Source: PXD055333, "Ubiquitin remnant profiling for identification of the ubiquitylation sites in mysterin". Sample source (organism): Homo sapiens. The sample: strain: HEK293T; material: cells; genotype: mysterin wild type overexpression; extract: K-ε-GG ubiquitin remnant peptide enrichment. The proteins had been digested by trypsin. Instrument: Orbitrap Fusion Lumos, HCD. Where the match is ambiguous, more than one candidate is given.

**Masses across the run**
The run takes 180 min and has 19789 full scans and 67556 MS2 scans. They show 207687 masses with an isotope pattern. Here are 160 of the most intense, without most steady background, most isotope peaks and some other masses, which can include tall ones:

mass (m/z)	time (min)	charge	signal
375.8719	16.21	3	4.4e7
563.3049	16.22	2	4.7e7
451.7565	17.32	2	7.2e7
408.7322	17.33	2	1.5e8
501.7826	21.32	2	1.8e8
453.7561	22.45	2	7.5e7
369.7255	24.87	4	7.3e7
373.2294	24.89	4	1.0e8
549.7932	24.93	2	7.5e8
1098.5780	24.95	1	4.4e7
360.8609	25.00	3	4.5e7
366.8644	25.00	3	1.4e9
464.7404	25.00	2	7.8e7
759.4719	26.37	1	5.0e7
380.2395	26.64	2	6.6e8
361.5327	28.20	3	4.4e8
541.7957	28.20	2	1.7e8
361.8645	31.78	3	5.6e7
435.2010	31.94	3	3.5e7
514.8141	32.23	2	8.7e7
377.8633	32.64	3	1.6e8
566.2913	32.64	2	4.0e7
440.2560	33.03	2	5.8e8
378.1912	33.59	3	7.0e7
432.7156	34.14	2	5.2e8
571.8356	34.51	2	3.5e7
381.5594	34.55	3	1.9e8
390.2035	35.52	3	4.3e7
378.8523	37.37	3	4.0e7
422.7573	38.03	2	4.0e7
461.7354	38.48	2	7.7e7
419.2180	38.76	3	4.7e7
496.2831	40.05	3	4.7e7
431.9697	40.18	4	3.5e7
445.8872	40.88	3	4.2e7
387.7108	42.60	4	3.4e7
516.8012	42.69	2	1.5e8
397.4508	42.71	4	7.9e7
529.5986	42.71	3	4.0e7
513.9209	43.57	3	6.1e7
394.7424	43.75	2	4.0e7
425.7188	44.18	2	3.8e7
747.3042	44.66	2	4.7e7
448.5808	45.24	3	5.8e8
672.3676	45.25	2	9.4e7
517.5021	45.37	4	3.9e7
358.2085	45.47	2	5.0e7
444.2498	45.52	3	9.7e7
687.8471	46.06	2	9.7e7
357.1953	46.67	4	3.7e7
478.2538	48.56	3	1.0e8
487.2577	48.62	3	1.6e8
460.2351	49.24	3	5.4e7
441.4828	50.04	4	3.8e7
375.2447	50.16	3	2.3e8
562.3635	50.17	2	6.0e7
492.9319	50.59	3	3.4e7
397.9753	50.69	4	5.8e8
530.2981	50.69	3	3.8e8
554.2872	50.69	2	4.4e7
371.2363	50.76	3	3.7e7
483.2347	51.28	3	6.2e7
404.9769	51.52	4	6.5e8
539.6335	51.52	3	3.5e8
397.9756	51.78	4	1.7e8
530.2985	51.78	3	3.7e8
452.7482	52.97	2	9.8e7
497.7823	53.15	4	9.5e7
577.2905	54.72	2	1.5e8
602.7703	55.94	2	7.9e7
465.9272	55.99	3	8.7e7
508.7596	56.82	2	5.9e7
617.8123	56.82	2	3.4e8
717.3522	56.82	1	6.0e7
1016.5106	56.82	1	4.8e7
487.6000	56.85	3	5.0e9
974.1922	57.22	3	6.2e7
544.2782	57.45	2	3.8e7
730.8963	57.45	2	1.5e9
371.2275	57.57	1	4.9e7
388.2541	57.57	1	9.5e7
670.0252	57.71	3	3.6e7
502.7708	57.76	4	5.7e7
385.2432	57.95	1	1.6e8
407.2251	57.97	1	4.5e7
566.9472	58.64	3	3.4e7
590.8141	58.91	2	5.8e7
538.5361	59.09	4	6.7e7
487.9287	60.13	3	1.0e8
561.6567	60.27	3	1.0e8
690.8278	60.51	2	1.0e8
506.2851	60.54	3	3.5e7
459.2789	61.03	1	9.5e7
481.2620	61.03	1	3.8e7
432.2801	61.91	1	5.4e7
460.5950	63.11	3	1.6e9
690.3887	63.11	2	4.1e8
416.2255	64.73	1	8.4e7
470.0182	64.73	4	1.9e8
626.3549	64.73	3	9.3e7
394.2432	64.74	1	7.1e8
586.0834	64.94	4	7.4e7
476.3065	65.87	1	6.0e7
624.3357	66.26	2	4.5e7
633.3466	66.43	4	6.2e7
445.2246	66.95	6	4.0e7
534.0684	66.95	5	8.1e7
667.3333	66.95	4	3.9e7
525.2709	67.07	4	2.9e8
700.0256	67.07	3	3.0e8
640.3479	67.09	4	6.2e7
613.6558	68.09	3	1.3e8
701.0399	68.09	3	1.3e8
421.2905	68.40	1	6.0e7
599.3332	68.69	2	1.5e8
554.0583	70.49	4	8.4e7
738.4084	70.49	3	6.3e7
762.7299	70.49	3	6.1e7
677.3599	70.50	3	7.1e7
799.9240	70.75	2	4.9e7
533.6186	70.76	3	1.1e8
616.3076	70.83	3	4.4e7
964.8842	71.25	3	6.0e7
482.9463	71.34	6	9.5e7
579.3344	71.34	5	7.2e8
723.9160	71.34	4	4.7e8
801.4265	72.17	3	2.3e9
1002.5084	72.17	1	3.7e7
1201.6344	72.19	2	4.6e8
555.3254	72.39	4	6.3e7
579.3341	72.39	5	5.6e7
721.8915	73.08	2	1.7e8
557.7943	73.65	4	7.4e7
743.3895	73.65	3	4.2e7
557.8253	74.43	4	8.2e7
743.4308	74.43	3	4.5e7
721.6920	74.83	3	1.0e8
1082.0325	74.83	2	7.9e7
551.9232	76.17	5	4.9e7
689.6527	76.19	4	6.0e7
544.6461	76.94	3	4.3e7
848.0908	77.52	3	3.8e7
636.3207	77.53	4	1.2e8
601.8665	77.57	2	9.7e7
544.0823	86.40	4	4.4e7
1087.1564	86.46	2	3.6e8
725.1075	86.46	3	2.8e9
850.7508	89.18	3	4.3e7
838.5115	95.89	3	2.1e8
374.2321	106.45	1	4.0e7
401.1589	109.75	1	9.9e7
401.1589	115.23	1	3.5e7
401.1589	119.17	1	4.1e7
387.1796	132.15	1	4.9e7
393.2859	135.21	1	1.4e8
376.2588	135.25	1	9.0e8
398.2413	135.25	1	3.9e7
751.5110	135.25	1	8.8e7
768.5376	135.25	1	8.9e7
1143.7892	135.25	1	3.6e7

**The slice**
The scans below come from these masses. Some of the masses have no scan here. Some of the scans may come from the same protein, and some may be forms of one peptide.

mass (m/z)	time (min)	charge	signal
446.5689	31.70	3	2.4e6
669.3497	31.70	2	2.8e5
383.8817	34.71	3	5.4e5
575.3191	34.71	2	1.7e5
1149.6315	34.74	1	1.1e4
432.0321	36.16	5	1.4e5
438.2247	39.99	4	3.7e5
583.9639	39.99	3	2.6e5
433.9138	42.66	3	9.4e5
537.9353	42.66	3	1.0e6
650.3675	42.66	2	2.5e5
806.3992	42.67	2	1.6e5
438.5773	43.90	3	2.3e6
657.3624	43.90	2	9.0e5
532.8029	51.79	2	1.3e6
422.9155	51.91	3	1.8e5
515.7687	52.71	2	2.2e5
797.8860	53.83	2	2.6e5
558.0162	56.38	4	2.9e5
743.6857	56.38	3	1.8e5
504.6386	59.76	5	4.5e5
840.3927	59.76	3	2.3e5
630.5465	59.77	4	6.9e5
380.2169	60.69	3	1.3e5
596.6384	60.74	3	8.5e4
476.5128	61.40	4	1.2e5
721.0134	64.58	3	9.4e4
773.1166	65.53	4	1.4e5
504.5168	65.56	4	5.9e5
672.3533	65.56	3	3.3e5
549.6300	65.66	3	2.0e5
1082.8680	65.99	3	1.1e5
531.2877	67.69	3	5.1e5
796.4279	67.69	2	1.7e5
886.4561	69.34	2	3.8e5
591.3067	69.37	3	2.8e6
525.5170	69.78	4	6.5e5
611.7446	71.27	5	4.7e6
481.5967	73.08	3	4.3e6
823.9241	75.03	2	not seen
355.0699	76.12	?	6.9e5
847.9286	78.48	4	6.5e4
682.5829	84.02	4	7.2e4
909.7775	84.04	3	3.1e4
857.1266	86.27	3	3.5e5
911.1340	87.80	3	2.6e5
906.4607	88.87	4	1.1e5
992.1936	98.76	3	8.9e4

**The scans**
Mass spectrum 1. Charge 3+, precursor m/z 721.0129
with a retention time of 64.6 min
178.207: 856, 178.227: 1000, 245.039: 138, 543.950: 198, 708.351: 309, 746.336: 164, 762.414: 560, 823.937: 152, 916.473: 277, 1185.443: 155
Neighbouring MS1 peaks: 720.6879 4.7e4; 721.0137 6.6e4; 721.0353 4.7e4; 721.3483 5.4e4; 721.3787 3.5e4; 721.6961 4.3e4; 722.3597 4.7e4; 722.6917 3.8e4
Peak labels: 762.414 = y6, 708.351 = y12^2, 746.336 = b6
Best candidate: ATDSK(gg)EPPGELC(cam)PDVLYR (possible, 60%)

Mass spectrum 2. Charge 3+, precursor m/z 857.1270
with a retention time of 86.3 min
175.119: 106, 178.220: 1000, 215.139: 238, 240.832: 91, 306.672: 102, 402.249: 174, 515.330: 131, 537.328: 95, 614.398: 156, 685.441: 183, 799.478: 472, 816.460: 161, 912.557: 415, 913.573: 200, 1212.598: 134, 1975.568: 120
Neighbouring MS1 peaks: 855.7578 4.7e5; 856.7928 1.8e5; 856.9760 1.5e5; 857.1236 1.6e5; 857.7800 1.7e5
Peak labels: 175.119 = y1, 402.249 = y3, 515.330 = y4, 614.398 = y5, 685.441 = y6, 799.478 = y7, 912.557 = y8, 215.139 = a2
Best candidate: ELADESQTLK(gg)EANLLNAVIVQR via the M+1 peak (probable, 90%)

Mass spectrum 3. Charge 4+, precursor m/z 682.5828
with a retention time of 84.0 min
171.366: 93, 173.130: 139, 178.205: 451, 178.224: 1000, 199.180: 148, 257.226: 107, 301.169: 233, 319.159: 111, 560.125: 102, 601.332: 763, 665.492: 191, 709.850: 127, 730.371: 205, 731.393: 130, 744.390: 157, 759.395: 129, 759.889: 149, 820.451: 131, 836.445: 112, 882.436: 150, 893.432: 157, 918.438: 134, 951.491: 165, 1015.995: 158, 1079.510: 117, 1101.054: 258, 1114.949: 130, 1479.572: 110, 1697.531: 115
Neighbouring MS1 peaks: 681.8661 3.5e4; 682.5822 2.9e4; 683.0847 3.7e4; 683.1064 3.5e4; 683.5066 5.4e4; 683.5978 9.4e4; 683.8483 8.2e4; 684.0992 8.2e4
Peak labels: 601.332 = y5, 301.169 = y5^2, 730.371 = y6, 893.432 = y7, 1079.510 = y9, 709.850 = b12^2, 759.395 = b13^2, 882.436 = b15^2, 173.130 = a2
Best candidate: SIAK(gg)FFDHSGTLVMDAYEPEISR (probable, 90%)

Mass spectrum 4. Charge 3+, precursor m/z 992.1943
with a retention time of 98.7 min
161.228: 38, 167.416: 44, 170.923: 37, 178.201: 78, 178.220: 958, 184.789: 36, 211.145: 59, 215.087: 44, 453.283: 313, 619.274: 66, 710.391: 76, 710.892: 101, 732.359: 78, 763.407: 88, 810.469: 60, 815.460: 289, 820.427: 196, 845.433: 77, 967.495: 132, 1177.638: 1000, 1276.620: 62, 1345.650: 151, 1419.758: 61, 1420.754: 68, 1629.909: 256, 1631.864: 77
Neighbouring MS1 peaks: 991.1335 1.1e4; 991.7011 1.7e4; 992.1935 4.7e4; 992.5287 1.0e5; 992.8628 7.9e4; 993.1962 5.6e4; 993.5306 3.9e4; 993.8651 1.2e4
Peak labels: none made
Best candidate: unassigned

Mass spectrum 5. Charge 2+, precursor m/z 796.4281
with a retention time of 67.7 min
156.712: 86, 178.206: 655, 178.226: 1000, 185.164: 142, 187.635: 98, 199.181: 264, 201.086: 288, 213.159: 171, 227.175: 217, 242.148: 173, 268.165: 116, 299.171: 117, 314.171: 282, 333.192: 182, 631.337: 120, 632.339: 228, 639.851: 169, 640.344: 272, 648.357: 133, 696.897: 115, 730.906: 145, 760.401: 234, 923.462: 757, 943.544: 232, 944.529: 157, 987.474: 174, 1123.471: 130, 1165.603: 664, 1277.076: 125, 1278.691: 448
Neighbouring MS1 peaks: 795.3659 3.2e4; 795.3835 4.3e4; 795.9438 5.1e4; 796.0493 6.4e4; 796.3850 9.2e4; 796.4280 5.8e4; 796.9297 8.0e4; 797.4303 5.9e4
Peak labels: 333.192 = y2, 632.339 = y5, 760.401 = y6, 923.462 = y7, 1165.603 = y8, 1278.691 = y9, 639.851 = y9^2, 201.086 = b2, 314.171 = b3, 631.337 = y9-17^2, 199.181 = int II-28, 227.175 = int II, 299.171 = int QGL
Best candidate: EAIIK(gg)YQGLEWK (confident, 99%)

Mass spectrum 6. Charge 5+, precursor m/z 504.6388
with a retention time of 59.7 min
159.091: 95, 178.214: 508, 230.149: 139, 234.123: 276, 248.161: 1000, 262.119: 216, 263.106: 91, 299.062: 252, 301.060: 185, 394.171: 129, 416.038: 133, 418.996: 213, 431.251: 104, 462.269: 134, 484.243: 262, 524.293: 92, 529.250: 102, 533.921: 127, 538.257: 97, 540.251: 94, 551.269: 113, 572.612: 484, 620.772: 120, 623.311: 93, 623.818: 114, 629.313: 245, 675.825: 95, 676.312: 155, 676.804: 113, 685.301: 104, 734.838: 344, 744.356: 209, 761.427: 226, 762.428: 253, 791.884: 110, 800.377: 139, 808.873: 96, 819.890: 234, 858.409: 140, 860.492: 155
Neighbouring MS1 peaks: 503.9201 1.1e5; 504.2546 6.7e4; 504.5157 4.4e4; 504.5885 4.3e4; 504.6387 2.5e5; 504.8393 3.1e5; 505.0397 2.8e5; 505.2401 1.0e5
Peak labels: 248.161 = y2, 551.269 = y5, 675.825 = y10^2, 744.356 = y11^2, 808.873 = y12^2, 858.409 = y13^2, 572.612 = y13^3, 629.313 = y15^3, 262.119 = b2, 230.149 = y2-18, 234.123 = a2
Best candidate: NFDQEGLVEHC(cam)K(gg)LFHSTDTK (probable, 90%)

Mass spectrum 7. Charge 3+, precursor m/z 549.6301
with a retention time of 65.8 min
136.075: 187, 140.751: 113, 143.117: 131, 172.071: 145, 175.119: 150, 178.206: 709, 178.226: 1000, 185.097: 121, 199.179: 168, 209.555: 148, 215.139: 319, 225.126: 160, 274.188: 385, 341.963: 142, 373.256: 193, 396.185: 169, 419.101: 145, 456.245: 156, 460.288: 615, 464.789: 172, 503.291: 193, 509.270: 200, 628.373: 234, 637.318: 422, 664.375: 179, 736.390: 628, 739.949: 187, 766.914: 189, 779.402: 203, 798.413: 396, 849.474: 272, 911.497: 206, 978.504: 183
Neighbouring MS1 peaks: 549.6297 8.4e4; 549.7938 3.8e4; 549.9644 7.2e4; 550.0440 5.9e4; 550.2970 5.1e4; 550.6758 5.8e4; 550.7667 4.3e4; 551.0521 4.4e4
Peak labels: 637.318 = y5, 736.390 = y6, 849.474 = y7, 798.413 = b6, 911.497 = b7, 456.245 = int NELV
Best candidate: KK(gg)SPNELVDDLFK (possible, 45%); or K(gg)KSPNELVDDLFK (possible, 45%)
The site of the modification is ambiguous.

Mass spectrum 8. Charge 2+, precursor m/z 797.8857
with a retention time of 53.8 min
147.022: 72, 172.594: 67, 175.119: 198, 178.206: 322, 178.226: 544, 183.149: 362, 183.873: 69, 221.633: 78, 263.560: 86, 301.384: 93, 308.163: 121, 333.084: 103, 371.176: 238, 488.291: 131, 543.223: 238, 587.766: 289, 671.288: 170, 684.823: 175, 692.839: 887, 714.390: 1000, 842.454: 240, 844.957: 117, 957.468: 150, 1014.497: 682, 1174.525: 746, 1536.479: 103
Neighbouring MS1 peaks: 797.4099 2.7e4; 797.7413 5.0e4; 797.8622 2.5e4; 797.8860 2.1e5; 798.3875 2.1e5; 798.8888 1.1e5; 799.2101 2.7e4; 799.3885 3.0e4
Peak labels: 175.119 = y1, 488.291 = y3, 714.390 = y5, 842.454 = y6, 957.468 = y7, 1014.497 = y8, 1174.525 = y9, 587.766 = y9^2, 692.839 = y11^2, 308.163 = b3, 333.084 = int C(cam)GD, 371.176 = int PIC(cam), 543.223 = int PIC(cam)GD
Best candidate: (pyro)-QVPIC(cam)GDQPEAK(gg)R (confident, 99%)

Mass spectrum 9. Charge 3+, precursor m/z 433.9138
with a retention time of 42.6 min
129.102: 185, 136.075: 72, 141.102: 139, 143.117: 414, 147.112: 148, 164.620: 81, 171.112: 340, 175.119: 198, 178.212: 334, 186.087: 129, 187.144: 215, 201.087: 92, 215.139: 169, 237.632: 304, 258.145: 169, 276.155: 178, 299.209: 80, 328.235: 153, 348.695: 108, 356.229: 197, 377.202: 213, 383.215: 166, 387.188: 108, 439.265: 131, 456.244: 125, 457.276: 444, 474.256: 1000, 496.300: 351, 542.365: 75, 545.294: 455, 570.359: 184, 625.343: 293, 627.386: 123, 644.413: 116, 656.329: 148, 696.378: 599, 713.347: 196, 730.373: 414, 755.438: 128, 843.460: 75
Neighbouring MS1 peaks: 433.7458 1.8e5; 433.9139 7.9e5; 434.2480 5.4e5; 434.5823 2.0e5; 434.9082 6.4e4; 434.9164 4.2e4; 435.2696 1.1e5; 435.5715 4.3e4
Peak labels: 147.112 = y1, 276.155 = y2, 377.202 = y3, 474.256 = y4, 237.632 = y4^2, 545.294 = y5, 730.373 = y7, 843.460 = y8, 356.229 = b2, 457.276 = b3, 570.359 = b4, 627.386 = b5, 755.438 = b6, 129.102 = y1-18, 258.145 = y2-18, 456.244 = y4-18, 656.329 = y6-17, 713.347 = y7-17, 439.265 = b3-18, 328.235 = a2, 542.365 = a4, 143.117 = int IG-28, 171.112 = int IG, 186.087 = int GQ, 187.144 = int IT-28, 215.139 = int IT
Best candidate: K(gg)ITIGQAPTEK (confident, 99%)

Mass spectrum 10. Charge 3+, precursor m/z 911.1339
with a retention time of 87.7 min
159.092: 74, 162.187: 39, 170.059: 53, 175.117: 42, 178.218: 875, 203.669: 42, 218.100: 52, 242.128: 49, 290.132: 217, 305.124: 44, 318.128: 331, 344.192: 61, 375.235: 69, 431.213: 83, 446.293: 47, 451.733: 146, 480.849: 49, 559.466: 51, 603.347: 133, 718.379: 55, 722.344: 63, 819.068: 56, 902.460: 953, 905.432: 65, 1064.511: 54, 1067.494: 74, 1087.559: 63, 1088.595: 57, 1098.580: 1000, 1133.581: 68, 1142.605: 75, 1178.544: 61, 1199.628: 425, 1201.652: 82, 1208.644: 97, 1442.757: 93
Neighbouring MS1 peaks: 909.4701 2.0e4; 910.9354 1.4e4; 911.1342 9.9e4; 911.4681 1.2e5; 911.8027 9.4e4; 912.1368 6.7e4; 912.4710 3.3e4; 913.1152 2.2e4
Peak labels: 175.117 = y1, 375.235 = y3, 603.347 = y5, 718.379 = y6, 902.460 = y8, 451.733 = y8^2, 1098.580 = y10, 1199.628 = y11, 318.128 = b2, 431.213 = b3, 290.132 = a2, 344.192 = int K(gg)T, 159.092 = imm. W
Best candidate: WMIQYNNLNLK(gg)TPVPSDIDISR (probable, 90%)

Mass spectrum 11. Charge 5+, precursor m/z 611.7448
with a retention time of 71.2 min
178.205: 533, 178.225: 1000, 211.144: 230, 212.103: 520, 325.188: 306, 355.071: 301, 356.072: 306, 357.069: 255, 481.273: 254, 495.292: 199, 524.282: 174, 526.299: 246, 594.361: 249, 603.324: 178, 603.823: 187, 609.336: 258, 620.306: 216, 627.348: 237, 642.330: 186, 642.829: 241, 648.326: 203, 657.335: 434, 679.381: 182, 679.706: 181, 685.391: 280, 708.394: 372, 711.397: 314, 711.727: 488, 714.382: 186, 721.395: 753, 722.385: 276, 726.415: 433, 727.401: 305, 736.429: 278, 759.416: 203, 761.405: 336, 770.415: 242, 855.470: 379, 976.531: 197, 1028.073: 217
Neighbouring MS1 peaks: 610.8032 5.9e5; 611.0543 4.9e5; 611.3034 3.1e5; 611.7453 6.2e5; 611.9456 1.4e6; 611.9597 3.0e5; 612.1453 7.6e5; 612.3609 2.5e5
Peak labels: none made
Best candidate: no peptide assigned

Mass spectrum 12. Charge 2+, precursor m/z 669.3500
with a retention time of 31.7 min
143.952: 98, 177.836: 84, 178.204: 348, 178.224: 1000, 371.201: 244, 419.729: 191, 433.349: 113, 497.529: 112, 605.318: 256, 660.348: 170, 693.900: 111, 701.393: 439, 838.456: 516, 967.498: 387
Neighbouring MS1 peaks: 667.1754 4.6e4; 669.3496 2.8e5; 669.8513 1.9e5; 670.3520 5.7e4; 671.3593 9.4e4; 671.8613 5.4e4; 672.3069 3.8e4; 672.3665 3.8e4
Peak labels: 701.393 = y7, 838.456 = y8, 419.729 = y8^2, 967.498 = y9, 605.318 = y10^2, 371.201 = b3, 660.348 = p-18^2
Best candidate: GAK(gg)EHGAVAVER (probable, 90%)

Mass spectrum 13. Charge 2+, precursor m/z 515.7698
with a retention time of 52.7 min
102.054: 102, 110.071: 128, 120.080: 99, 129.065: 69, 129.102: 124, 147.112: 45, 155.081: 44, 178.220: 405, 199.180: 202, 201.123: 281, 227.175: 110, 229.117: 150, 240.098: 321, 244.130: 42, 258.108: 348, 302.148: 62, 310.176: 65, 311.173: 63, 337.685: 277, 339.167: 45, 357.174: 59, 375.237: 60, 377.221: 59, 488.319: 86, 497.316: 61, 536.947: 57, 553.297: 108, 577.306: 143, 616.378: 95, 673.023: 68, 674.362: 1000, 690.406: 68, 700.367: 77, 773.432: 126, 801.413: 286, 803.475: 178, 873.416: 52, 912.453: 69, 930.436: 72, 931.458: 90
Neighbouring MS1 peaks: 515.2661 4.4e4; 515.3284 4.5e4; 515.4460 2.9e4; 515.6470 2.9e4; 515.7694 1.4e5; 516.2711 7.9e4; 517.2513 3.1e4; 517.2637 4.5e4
Peak labels: 577.306 = y5, 674.362 = y6, 337.685 = y6^2, 773.432 = y7, 258.108 = b2, 357.174 = b3, 240.098 = b2-18, 339.167 = b3-18, 102.054 = a1, 155.081 = int PG, 302.148 = int PGF, 120.080 = imm. F
Best candidate: EQVPGFTPR (likely, 65%)

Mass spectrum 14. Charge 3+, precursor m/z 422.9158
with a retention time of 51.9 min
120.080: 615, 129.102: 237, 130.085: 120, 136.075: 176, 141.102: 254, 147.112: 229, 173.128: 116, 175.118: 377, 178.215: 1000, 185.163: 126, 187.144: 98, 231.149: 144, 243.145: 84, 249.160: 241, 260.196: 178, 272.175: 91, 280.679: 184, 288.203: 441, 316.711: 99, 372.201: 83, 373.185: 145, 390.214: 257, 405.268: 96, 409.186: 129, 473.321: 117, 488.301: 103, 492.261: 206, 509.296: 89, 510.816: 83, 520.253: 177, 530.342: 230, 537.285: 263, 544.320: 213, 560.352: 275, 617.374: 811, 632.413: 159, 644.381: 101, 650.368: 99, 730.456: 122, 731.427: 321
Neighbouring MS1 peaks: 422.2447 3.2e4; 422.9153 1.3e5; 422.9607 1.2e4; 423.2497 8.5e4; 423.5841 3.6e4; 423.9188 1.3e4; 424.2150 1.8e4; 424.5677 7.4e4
Peak labels: 175.118 = y1, 288.203 = y2, 530.342 = y3, 617.374 = y4, 730.456 = y5, 243.145 = b2, 390.214 = b3, 537.285 = b4, 650.368 = b5, 372.201 = b3-18, 373.185 = b3-17, 520.253 = b4-17, 409.186 = int NFF, 120.080 = imm. F
Best candidate: KNFFLSK(gg)IR (confident, 99%)

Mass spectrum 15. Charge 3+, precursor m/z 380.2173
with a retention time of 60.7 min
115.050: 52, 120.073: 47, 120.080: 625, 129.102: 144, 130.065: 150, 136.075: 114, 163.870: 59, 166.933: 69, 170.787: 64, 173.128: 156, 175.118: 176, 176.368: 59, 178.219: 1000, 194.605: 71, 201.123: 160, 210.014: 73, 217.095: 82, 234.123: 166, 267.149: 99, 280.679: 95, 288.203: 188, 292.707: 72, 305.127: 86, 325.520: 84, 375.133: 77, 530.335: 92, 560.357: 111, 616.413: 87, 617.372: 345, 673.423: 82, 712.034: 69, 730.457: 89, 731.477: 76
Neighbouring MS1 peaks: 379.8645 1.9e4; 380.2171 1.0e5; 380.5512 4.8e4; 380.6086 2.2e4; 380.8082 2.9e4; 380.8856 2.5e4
Compared with scan 14, this peptide measures about 128.10 Da lighter. The peaks in common include scan 14's y1, y2, y3, y4 and y5.
Peak labels: 175.118 = y1, 288.203 = y2, 530.335 = y3, 617.372 = y4, 730.457 = y5, 234.123 = a2, 120.080 = imm. F
Best candidate: NFFLSK(gg)IR (confident, 99%)

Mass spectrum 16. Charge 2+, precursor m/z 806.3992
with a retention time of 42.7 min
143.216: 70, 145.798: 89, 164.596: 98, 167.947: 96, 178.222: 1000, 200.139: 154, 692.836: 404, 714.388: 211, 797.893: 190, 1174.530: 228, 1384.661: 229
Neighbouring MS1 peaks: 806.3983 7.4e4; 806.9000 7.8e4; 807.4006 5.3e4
Relative to scan 8, this peptide measures about 17.03 Da heavier. Recurring here: that scan's y5, y9 and y11^2.
Peak labels: 714.388 = y5, 1174.530 = y9, 1384.661 = y11, 692.836 = y11^2, 200.139 = a2, 797.893 = p-17^2
Best candidate: QVPIC(cam)GDQPEAK(gg)R (probable, 90%)

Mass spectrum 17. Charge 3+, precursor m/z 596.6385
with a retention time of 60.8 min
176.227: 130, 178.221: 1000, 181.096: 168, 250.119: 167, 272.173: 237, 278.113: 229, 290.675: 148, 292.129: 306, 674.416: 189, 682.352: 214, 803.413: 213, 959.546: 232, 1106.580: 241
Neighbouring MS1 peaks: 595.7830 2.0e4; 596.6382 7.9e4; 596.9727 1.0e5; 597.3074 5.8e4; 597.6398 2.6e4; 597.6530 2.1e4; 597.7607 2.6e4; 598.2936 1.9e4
Peak labels: 674.416 = y5, 959.546 = y8, 1106.580 = y9, 292.129 = b2
Best candidate: YQNYIM(ox)EGVK(gg)ATIK (probable, 85%)

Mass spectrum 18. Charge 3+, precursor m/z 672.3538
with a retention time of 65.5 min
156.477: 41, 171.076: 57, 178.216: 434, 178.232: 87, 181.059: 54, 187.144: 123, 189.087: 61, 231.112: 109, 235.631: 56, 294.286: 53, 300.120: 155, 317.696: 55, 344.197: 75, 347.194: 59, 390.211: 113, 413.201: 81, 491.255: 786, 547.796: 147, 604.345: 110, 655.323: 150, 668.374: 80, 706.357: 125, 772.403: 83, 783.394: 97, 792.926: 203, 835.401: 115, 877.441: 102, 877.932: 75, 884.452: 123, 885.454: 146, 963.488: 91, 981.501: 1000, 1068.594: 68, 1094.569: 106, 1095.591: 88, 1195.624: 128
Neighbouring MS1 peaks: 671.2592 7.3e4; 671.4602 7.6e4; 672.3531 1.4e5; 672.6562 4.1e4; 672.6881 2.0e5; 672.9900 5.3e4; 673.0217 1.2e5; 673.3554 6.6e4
Peak labels: 347.194 = y3, 668.374 = y6, 783.394 = y7, 884.452 = y8, 981.501 = y9, 491.255 = y9^2, 1094.569 = y10, 547.796 = y10^2, 1195.624 = y11, 792.926 = y13^2, 963.488 = y9-18, 300.120 = b3-18, 413.201 = b4-18, 189.087 = a2, 390.211 = int K(gg)F, 604.345 = int TIK(gg)F
Best candidate: ESTIK(gg)FTLPTDHALAEK (confident, 99%)

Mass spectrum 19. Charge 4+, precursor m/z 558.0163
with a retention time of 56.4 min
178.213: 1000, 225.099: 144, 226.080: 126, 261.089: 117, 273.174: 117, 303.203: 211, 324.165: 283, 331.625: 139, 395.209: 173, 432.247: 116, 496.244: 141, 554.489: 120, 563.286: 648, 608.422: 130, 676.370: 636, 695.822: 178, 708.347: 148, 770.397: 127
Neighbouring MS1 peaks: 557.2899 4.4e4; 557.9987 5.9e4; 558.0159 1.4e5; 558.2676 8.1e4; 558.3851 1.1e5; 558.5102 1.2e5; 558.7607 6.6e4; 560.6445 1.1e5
Peak labels: 303.203 = y3, 432.247 = y4, 563.286 = y5, 676.370 = y6, 225.099 = b2, 324.165 = b3, 395.209 = b4, 496.244 = b5, 695.822 = b11^2, 261.089 = int ME
Best candidate: SHVATC(cam)SK(gg)YQNYIMEGVK (confident, 99%)

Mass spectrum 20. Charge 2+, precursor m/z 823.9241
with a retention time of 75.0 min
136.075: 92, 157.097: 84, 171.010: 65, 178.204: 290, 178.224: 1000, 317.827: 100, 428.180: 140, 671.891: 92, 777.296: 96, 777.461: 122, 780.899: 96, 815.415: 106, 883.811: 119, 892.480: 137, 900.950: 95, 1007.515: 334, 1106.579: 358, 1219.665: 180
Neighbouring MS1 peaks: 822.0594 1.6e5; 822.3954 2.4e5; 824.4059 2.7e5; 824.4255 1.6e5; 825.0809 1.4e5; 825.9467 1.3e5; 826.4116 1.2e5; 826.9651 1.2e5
Peak labels: 777.461 = y6, 892.480 = y7, 1007.515 = y8, 1106.579 = y9, 1219.665 = y10, 428.180 = b4, 157.097 = a2, 815.415 = p-17^2
Best candidate: SPNELVDDLFK(gg)GAK (possible, 55%); or SPNELVDDLFKGAK(gg) (unlikely, 35%)
The site of the modification is ambiguous.

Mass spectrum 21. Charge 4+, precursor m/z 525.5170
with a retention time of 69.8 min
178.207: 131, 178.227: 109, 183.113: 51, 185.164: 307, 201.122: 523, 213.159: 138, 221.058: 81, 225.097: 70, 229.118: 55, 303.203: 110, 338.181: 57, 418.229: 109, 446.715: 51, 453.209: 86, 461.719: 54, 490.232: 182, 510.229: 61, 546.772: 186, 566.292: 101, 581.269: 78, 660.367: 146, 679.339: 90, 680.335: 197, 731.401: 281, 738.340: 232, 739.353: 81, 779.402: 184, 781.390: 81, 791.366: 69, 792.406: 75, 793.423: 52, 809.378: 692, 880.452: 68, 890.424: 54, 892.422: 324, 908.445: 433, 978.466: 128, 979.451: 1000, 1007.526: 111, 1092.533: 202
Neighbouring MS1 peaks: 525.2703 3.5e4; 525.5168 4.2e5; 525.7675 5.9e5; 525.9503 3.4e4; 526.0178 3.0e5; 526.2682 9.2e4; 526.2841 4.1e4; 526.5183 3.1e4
Peak labels: none made
Best candidate: no confident match

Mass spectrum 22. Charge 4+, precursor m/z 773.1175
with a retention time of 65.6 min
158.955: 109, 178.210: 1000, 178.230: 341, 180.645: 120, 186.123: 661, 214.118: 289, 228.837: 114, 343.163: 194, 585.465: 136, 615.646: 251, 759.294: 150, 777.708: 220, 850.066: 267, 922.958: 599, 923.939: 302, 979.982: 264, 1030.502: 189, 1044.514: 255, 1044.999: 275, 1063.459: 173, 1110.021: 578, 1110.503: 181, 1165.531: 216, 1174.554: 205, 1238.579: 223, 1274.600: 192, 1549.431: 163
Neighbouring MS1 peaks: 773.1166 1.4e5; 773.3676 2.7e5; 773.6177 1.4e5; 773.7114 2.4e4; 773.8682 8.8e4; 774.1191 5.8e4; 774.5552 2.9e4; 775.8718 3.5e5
Peak labels: 922.958 = y16^2, 615.646 = y16^3, 979.982 = y17^2, 1044.514 = y18^2, 1110.021 = y19^2, 1238.579 = y21^2, 214.118 = b2, 343.163 = b3, 1165.531 = y20-17^2, 186.123 = a2
Best candidate: NVESIAEQMENPDLKNVGSSTGEK(gg)NER (possible, 45%); or NVESIAEQMENPDLK(gg)NVGSSTGEKNER (possible, 45%)
The site of the modification is ambiguous.

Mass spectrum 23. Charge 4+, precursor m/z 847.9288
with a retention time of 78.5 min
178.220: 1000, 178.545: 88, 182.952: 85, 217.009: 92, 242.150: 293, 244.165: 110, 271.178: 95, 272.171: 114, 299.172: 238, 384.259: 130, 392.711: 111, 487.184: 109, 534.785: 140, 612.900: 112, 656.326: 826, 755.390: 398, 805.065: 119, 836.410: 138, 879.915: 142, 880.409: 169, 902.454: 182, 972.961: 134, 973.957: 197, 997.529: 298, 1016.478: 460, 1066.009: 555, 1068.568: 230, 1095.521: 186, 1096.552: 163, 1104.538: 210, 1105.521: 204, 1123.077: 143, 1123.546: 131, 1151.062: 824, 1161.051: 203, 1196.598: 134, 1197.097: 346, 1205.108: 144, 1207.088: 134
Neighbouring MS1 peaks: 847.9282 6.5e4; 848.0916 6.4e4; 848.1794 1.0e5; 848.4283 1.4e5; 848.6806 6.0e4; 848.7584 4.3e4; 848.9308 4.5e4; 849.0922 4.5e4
Peak labels: none made
Best candidate: unassigned

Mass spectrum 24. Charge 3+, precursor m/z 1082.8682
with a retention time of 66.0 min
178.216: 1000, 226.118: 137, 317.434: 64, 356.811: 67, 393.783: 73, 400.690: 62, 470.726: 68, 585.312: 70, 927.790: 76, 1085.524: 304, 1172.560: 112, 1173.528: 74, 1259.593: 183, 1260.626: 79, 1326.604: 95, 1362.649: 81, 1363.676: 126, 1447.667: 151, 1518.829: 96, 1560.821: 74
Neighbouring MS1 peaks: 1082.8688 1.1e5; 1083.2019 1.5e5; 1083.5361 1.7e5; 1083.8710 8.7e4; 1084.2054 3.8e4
Peak labels: 1085.524 = y10, 1172.560 = y11, 1259.593 = y12, 1447.667 = y14, 1362.649 = b13
Best candidate: AFTGEGQK(gg)LGSTAPQVLSTSSPAQQAENEAK (possible, 60%)

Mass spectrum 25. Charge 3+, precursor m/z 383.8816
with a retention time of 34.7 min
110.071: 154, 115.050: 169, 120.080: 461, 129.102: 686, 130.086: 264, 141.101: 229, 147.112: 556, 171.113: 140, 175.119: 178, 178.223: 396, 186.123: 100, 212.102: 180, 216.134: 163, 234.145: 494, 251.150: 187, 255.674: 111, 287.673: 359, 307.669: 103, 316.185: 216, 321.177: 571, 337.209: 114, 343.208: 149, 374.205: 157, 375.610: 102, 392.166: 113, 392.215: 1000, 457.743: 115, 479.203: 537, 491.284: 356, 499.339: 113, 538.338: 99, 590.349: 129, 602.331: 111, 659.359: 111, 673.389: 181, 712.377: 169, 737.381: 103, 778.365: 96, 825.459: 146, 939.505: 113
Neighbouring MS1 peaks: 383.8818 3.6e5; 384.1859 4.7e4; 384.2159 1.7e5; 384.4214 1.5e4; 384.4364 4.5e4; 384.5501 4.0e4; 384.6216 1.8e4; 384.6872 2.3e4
Peak labels: 147.112 = y1, 234.145 = y2, 321.177 = y3, 392.215 = y4, 491.284 = y5, 590.349 = y6, 737.381 = y7, 171.113 = b2, 659.359 = b5, 129.102 = y1-18, 130.086 = y1-17, 216.134 = y2-18, 374.205 = y4-18, 673.389 = y7-64
Best candidate: LGK(gg)M(ox)VVASSK (confident, 99%)

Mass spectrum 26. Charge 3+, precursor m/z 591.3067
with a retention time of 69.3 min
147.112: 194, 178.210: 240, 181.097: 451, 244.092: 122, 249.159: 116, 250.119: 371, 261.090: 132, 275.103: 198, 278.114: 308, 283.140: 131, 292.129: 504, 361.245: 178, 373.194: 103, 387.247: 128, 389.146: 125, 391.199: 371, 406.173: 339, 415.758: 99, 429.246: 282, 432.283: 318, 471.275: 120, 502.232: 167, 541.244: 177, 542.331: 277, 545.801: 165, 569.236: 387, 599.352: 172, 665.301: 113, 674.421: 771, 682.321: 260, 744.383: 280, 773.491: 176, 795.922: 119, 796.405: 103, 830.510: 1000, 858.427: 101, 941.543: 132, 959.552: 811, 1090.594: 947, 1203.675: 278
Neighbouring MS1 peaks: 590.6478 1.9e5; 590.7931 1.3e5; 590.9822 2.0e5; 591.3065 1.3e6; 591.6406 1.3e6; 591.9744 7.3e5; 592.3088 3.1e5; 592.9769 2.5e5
Compared with scan 17, this peptide measures about 16.00 Da lighter. The peaks in common include scan 17's b2, y5 and y8. Moved by the same mass: that scan's y9 to 1090.594.
Peak labels: 147.112 = y1, 361.245 = y3, 432.283 = y4, 674.421 = y5, 773.491 = y6, 387.247 = y6^2, 830.510 = y7, 415.758 = y7^2, 959.552 = y8, 1090.594 = y9, 545.801 = y9^2, 1203.675 = y10, 292.129 = b2, 406.173 = b3, 569.236 = b4, 682.321 = b5, 941.543 = y8-18, 471.275 = y8-18^2, 795.922 = y13-18^2, 796.405 = y13-17^2, 275.103 = b2-17, 389.146 = b3-17, 541.244 = a4, 250.119 = int NY-28, 261.090 = int ME, 278.114 = int NY, 391.199 = int NYI
Best candidate: YQNYIMEGVK(gg)ATIK (confident, 99%)

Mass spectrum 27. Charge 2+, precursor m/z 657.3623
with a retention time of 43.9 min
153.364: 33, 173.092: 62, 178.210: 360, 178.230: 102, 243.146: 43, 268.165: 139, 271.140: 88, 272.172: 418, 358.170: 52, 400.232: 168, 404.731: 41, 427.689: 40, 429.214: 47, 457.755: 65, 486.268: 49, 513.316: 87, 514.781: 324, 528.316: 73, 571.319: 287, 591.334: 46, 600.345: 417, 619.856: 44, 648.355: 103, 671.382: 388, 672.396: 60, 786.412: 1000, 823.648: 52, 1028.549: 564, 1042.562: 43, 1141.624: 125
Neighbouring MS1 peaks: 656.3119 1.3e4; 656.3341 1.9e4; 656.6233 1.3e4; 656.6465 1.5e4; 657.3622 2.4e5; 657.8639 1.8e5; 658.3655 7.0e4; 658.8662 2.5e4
Peak labels: 272.172 = y2, 400.232 = y3, 513.316 = y4, 600.345 = y5, 671.382 = y6, 786.412 = y7, 1028.549 = y8, 514.781 = y8^2, 1141.624 = y9, 571.319 = y9^2, 173.092 = b2, 528.316 = b4, 457.755 = b8^2, 1042.562 = b9, 268.165 = b3-18, 648.355 = p-18^2, 358.170 = int K(gg)D
Best candidate: ATIK(gg)DASLQPR (confident, 99%)

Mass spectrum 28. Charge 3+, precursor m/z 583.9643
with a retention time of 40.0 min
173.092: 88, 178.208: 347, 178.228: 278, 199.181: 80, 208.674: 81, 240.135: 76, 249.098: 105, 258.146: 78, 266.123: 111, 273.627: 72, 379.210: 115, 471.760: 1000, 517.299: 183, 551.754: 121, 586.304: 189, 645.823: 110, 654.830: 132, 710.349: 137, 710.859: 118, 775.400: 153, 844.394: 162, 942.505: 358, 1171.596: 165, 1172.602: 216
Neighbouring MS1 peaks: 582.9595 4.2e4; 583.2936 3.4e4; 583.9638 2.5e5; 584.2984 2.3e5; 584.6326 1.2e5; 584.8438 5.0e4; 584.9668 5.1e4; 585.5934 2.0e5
Peak labels: 517.299 = y4, 1171.596 = y9, 586.304 = y9^2, 654.830 = y10^2, 775.400 = y12^2, 258.146 = y2-18, 645.823 = y10-18^2, 710.349 = y11-17^2, 844.394 = b8-18, 173.092 = a2, 379.210 = int IQH, 1172.602 = y9 M+1
Best candidate: EAIQHPADEK(gg)LQEK (probable, 90%)

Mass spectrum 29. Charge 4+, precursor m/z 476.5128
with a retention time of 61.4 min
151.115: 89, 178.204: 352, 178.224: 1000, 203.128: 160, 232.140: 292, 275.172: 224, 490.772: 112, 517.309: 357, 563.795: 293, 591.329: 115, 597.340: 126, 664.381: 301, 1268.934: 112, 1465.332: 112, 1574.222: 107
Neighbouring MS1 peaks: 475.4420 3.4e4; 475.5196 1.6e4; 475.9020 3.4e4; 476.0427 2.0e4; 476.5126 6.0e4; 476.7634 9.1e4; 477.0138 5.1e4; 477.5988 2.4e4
Peak labels: 275.172 = y3, 517.309 = y4, 664.381 = y5, 563.795 = b10^2
Best candidate: KKSPNELVDDLFK(gg)GAK (probable, 90%)

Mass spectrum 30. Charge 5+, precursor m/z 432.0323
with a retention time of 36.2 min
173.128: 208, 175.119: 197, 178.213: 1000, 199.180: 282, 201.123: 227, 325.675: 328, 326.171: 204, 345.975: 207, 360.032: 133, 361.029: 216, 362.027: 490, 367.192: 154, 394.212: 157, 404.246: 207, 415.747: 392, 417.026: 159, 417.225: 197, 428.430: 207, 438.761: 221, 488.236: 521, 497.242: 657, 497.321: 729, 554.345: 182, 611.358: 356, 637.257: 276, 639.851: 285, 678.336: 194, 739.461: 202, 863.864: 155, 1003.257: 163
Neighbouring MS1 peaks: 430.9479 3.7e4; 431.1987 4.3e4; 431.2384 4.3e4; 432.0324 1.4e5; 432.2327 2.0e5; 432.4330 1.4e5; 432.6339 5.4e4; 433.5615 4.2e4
Peak labels: 175.119 = y1, 497.321 = y4, 739.461 = y5, 438.761 = y6^2, 639.851 = y10^2, 678.336 = b6, 497.242 = b9^2, 488.236 = b9-18^2, 428.430 = p-18^5
Best candidate: AERPSHTVDISSHK(gg)PPKR (likely, 75%); or AERPSHTVDISSHKPPK(gg)R (unlikely, 15%)
The site of the modification is ambiguous.

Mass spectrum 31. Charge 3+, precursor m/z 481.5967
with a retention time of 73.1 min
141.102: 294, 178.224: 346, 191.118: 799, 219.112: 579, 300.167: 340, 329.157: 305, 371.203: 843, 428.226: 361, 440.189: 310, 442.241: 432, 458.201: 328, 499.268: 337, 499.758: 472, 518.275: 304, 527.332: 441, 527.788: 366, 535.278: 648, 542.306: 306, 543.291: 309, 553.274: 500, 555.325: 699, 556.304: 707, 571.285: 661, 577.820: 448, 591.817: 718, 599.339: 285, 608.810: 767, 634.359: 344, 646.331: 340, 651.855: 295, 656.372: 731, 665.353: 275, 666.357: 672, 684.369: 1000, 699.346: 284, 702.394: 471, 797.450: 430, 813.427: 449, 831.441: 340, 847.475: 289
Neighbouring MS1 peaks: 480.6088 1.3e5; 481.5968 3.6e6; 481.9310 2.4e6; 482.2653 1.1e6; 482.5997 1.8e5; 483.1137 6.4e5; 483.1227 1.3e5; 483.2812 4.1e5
Peak labels: 518.275 = y4, 702.394 = y6, 371.203 = b2, 300.167 = b4^2, 556.304 = b9^2, 527.788 = y10-18^2, 591.817 = y11-18^2
Best candidate: K(gg)QLDAAIAWQGK (unlikely, 35%)

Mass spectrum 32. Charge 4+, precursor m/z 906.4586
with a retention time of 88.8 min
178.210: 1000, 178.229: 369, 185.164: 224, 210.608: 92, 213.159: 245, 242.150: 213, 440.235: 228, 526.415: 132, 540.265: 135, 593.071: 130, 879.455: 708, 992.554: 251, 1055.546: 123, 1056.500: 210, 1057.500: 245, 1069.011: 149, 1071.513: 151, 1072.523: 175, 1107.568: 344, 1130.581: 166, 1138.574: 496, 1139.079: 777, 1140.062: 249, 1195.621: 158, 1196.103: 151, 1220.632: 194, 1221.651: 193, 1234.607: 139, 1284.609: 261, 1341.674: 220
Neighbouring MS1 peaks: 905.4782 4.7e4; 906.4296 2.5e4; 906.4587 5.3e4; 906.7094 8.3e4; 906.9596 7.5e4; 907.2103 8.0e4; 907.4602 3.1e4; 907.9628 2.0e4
Peak labels: 540.265 = y4, 879.455 = y6, 440.235 = y6^2, 992.554 = y7, 1107.568 = y8, 1220.632 = y9, 1138.574 = y18^2, 213.159 = b2, 1071.513 = b11, 1234.607 = b12, 185.164 = a2, 1072.523 = b11 M+1, 1139.079 = y18^2 M+1
Best candidate: LVIQSTGGGEEYLPVSHTC(cam)FNLLDLPK(gg)YTEK (probable, 90%)

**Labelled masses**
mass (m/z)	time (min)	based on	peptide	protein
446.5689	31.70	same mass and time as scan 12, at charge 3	GAK(gg)EHGAVAVER	NSFL1C
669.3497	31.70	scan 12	GAK(gg)EHGAVAVER	NSFL1C
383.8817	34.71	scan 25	LGK(gg)M(ox)VVASSK	MTHFD1
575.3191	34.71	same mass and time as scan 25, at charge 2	LGK(gg)M(ox)VVASSK	MTHFD1
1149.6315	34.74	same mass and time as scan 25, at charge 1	LGK(gg)M(ox)VVASSK	MTHFD1
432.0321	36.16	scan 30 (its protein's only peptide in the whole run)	AERPSHTVDISSHK(gg)PPKR (site uncertain)	RAB20 (rests on one peptide)
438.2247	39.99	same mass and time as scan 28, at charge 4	EAIQHPADEK(gg)LQEK	CYRIB
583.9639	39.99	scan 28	EAIQHPADEK(gg)LQEK	CYRIB
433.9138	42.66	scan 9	K(gg)ITIGQAPTEK	MTHFD1
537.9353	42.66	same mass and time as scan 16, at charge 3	QVPIC(cam)GDQPEAK(gg)R	STEAP3
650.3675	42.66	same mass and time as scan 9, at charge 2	K(gg)ITIGQAPTEK	MTHFD1
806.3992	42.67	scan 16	QVPIC(cam)GDQPEAK(gg)R	STEAP3
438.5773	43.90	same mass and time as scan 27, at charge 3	ATIK(gg)DASLQPR	RNF114
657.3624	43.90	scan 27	ATIK(gg)DASLQPR	RNF114
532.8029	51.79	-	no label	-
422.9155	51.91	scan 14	KNFFLSK(gg)IR	RNF114
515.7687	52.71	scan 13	EQVPGFTPR (uncertain)	MTHFD1, if the peptide is right
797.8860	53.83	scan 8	(pyro)-QVPIC(cam)GDQPEAK(gg)R	STEAP3
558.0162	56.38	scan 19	SHVATC(cam)SK(gg)YQNYIMEGVK	RNF114
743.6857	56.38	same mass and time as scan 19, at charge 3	SHVATC(cam)SK(gg)YQNYIMEGVK	RNF114
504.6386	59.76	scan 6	NFDQEGLVEHC(cam)K(gg)LFHSTDTK	RNF114
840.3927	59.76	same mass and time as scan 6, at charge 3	NFDQEGLVEHC(cam)K(gg)LFHSTDTK	RNF114
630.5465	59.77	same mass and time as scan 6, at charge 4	NFDQEGLVEHC(cam)K(gg)LFHSTDTK	RNF114
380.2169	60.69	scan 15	NFFLSK(gg)IR	RNF114
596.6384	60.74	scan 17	YQNYIM(ox)EGVK(gg)ATIK	RNF114
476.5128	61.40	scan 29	KKSPNELVDDLFK(gg)GAK	NSFL1C
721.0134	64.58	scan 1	ATDSK(gg)EPPGELC(cam)PDVLYR (uncertain)	MSTO1, if the peptide is right
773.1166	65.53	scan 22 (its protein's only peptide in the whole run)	NVESIAEQMENPDLKNVGSSTGEK(gg)NER (site uncertain)	SIRT1 (rests on one peptide)
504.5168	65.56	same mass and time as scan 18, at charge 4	ESTIK(gg)FTLPTDHALAEK	STEAP3
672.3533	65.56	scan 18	ESTIK(gg)FTLPTDHALAEK	STEAP3
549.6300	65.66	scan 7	KK(gg)SPNELVDDLFK (site uncertain)	NSFL1C
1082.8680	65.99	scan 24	AFTGEGQK(gg)LGSTAPQVLSTSSPAQQAENEAK (uncertain)	NSFL1C, if the peptide is right
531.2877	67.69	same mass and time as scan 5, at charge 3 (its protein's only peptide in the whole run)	EAIIK(gg)YQGLEWK	ABCB6 (rests on one peptide)
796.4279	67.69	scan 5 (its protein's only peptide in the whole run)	EAIIK(gg)YQGLEWK	ABCB6 (rests on one peptide)
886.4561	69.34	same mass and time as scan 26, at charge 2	YQNYIMEGVK(gg)ATIK	RNF114
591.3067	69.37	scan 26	YQNYIMEGVK(gg)ATIK	RNF114
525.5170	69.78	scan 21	no label	-
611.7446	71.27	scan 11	no label	-
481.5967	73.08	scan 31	K(gg)QLDAAIAWQGK (only a guess)	MSTO1, if the peptide is right
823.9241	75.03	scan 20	SPNELVDDLFK(gg)GAK (site uncertain)	NSFL1C
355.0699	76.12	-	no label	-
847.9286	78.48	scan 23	no label	-
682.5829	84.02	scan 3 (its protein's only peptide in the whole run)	SIAK(gg)FFDHSGTLVMDAYEPEISR	SPCS2 (rests on one peptide)
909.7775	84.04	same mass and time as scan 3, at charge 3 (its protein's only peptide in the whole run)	SIAK(gg)FFDHSGTLVMDAYEPEISR	SPCS2 (rests on one peptide)
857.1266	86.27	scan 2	ELADESQTLK(gg)EANLLNAVIVQR via the M+1 peak	NSFL1C
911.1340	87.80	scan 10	WMIQYNNLNLK(gg)TPVPSDIDISR	MTHFD1
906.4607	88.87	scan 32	LVIQSTGGGEEYLPVSHTC(cam)FNLLDLPK(gg)YTEK	HERC4
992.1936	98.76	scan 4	no label	-

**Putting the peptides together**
- Scans 2, 7, 12, 20 and 29: 5 peptides of NSFL1 cofactor p47 (NSFL1C, Q9UNZ2). These scans cover residues 112-136 and 347-368 of its 370 residues. Scan 24 may belong here too.
- Scans 6, 14, 15, 17, 19, 26 and 27: 6 peptides of E3 ubiquitin-protein ligase RNF114 (RNF114, Q9Y508). These scans cover residues 96-133 and 150-169 of its 228 residues.
- Scans 8, 16 and 18: 2 peptides of Metalloreductase STEAP3 (STEAP3, Q658P3). These scans cover residues 164-176 and 468-484 of its 488 residues.
- Scans 9, 10 and 25: 3 peptides of C-1-tetrahydrofolate synthase, cytoplasmic (MTHFD1, P11586). These scans cover residues 303-324, 543-553 and 586-595 of its 935 residues. Scan 13 may belong here too.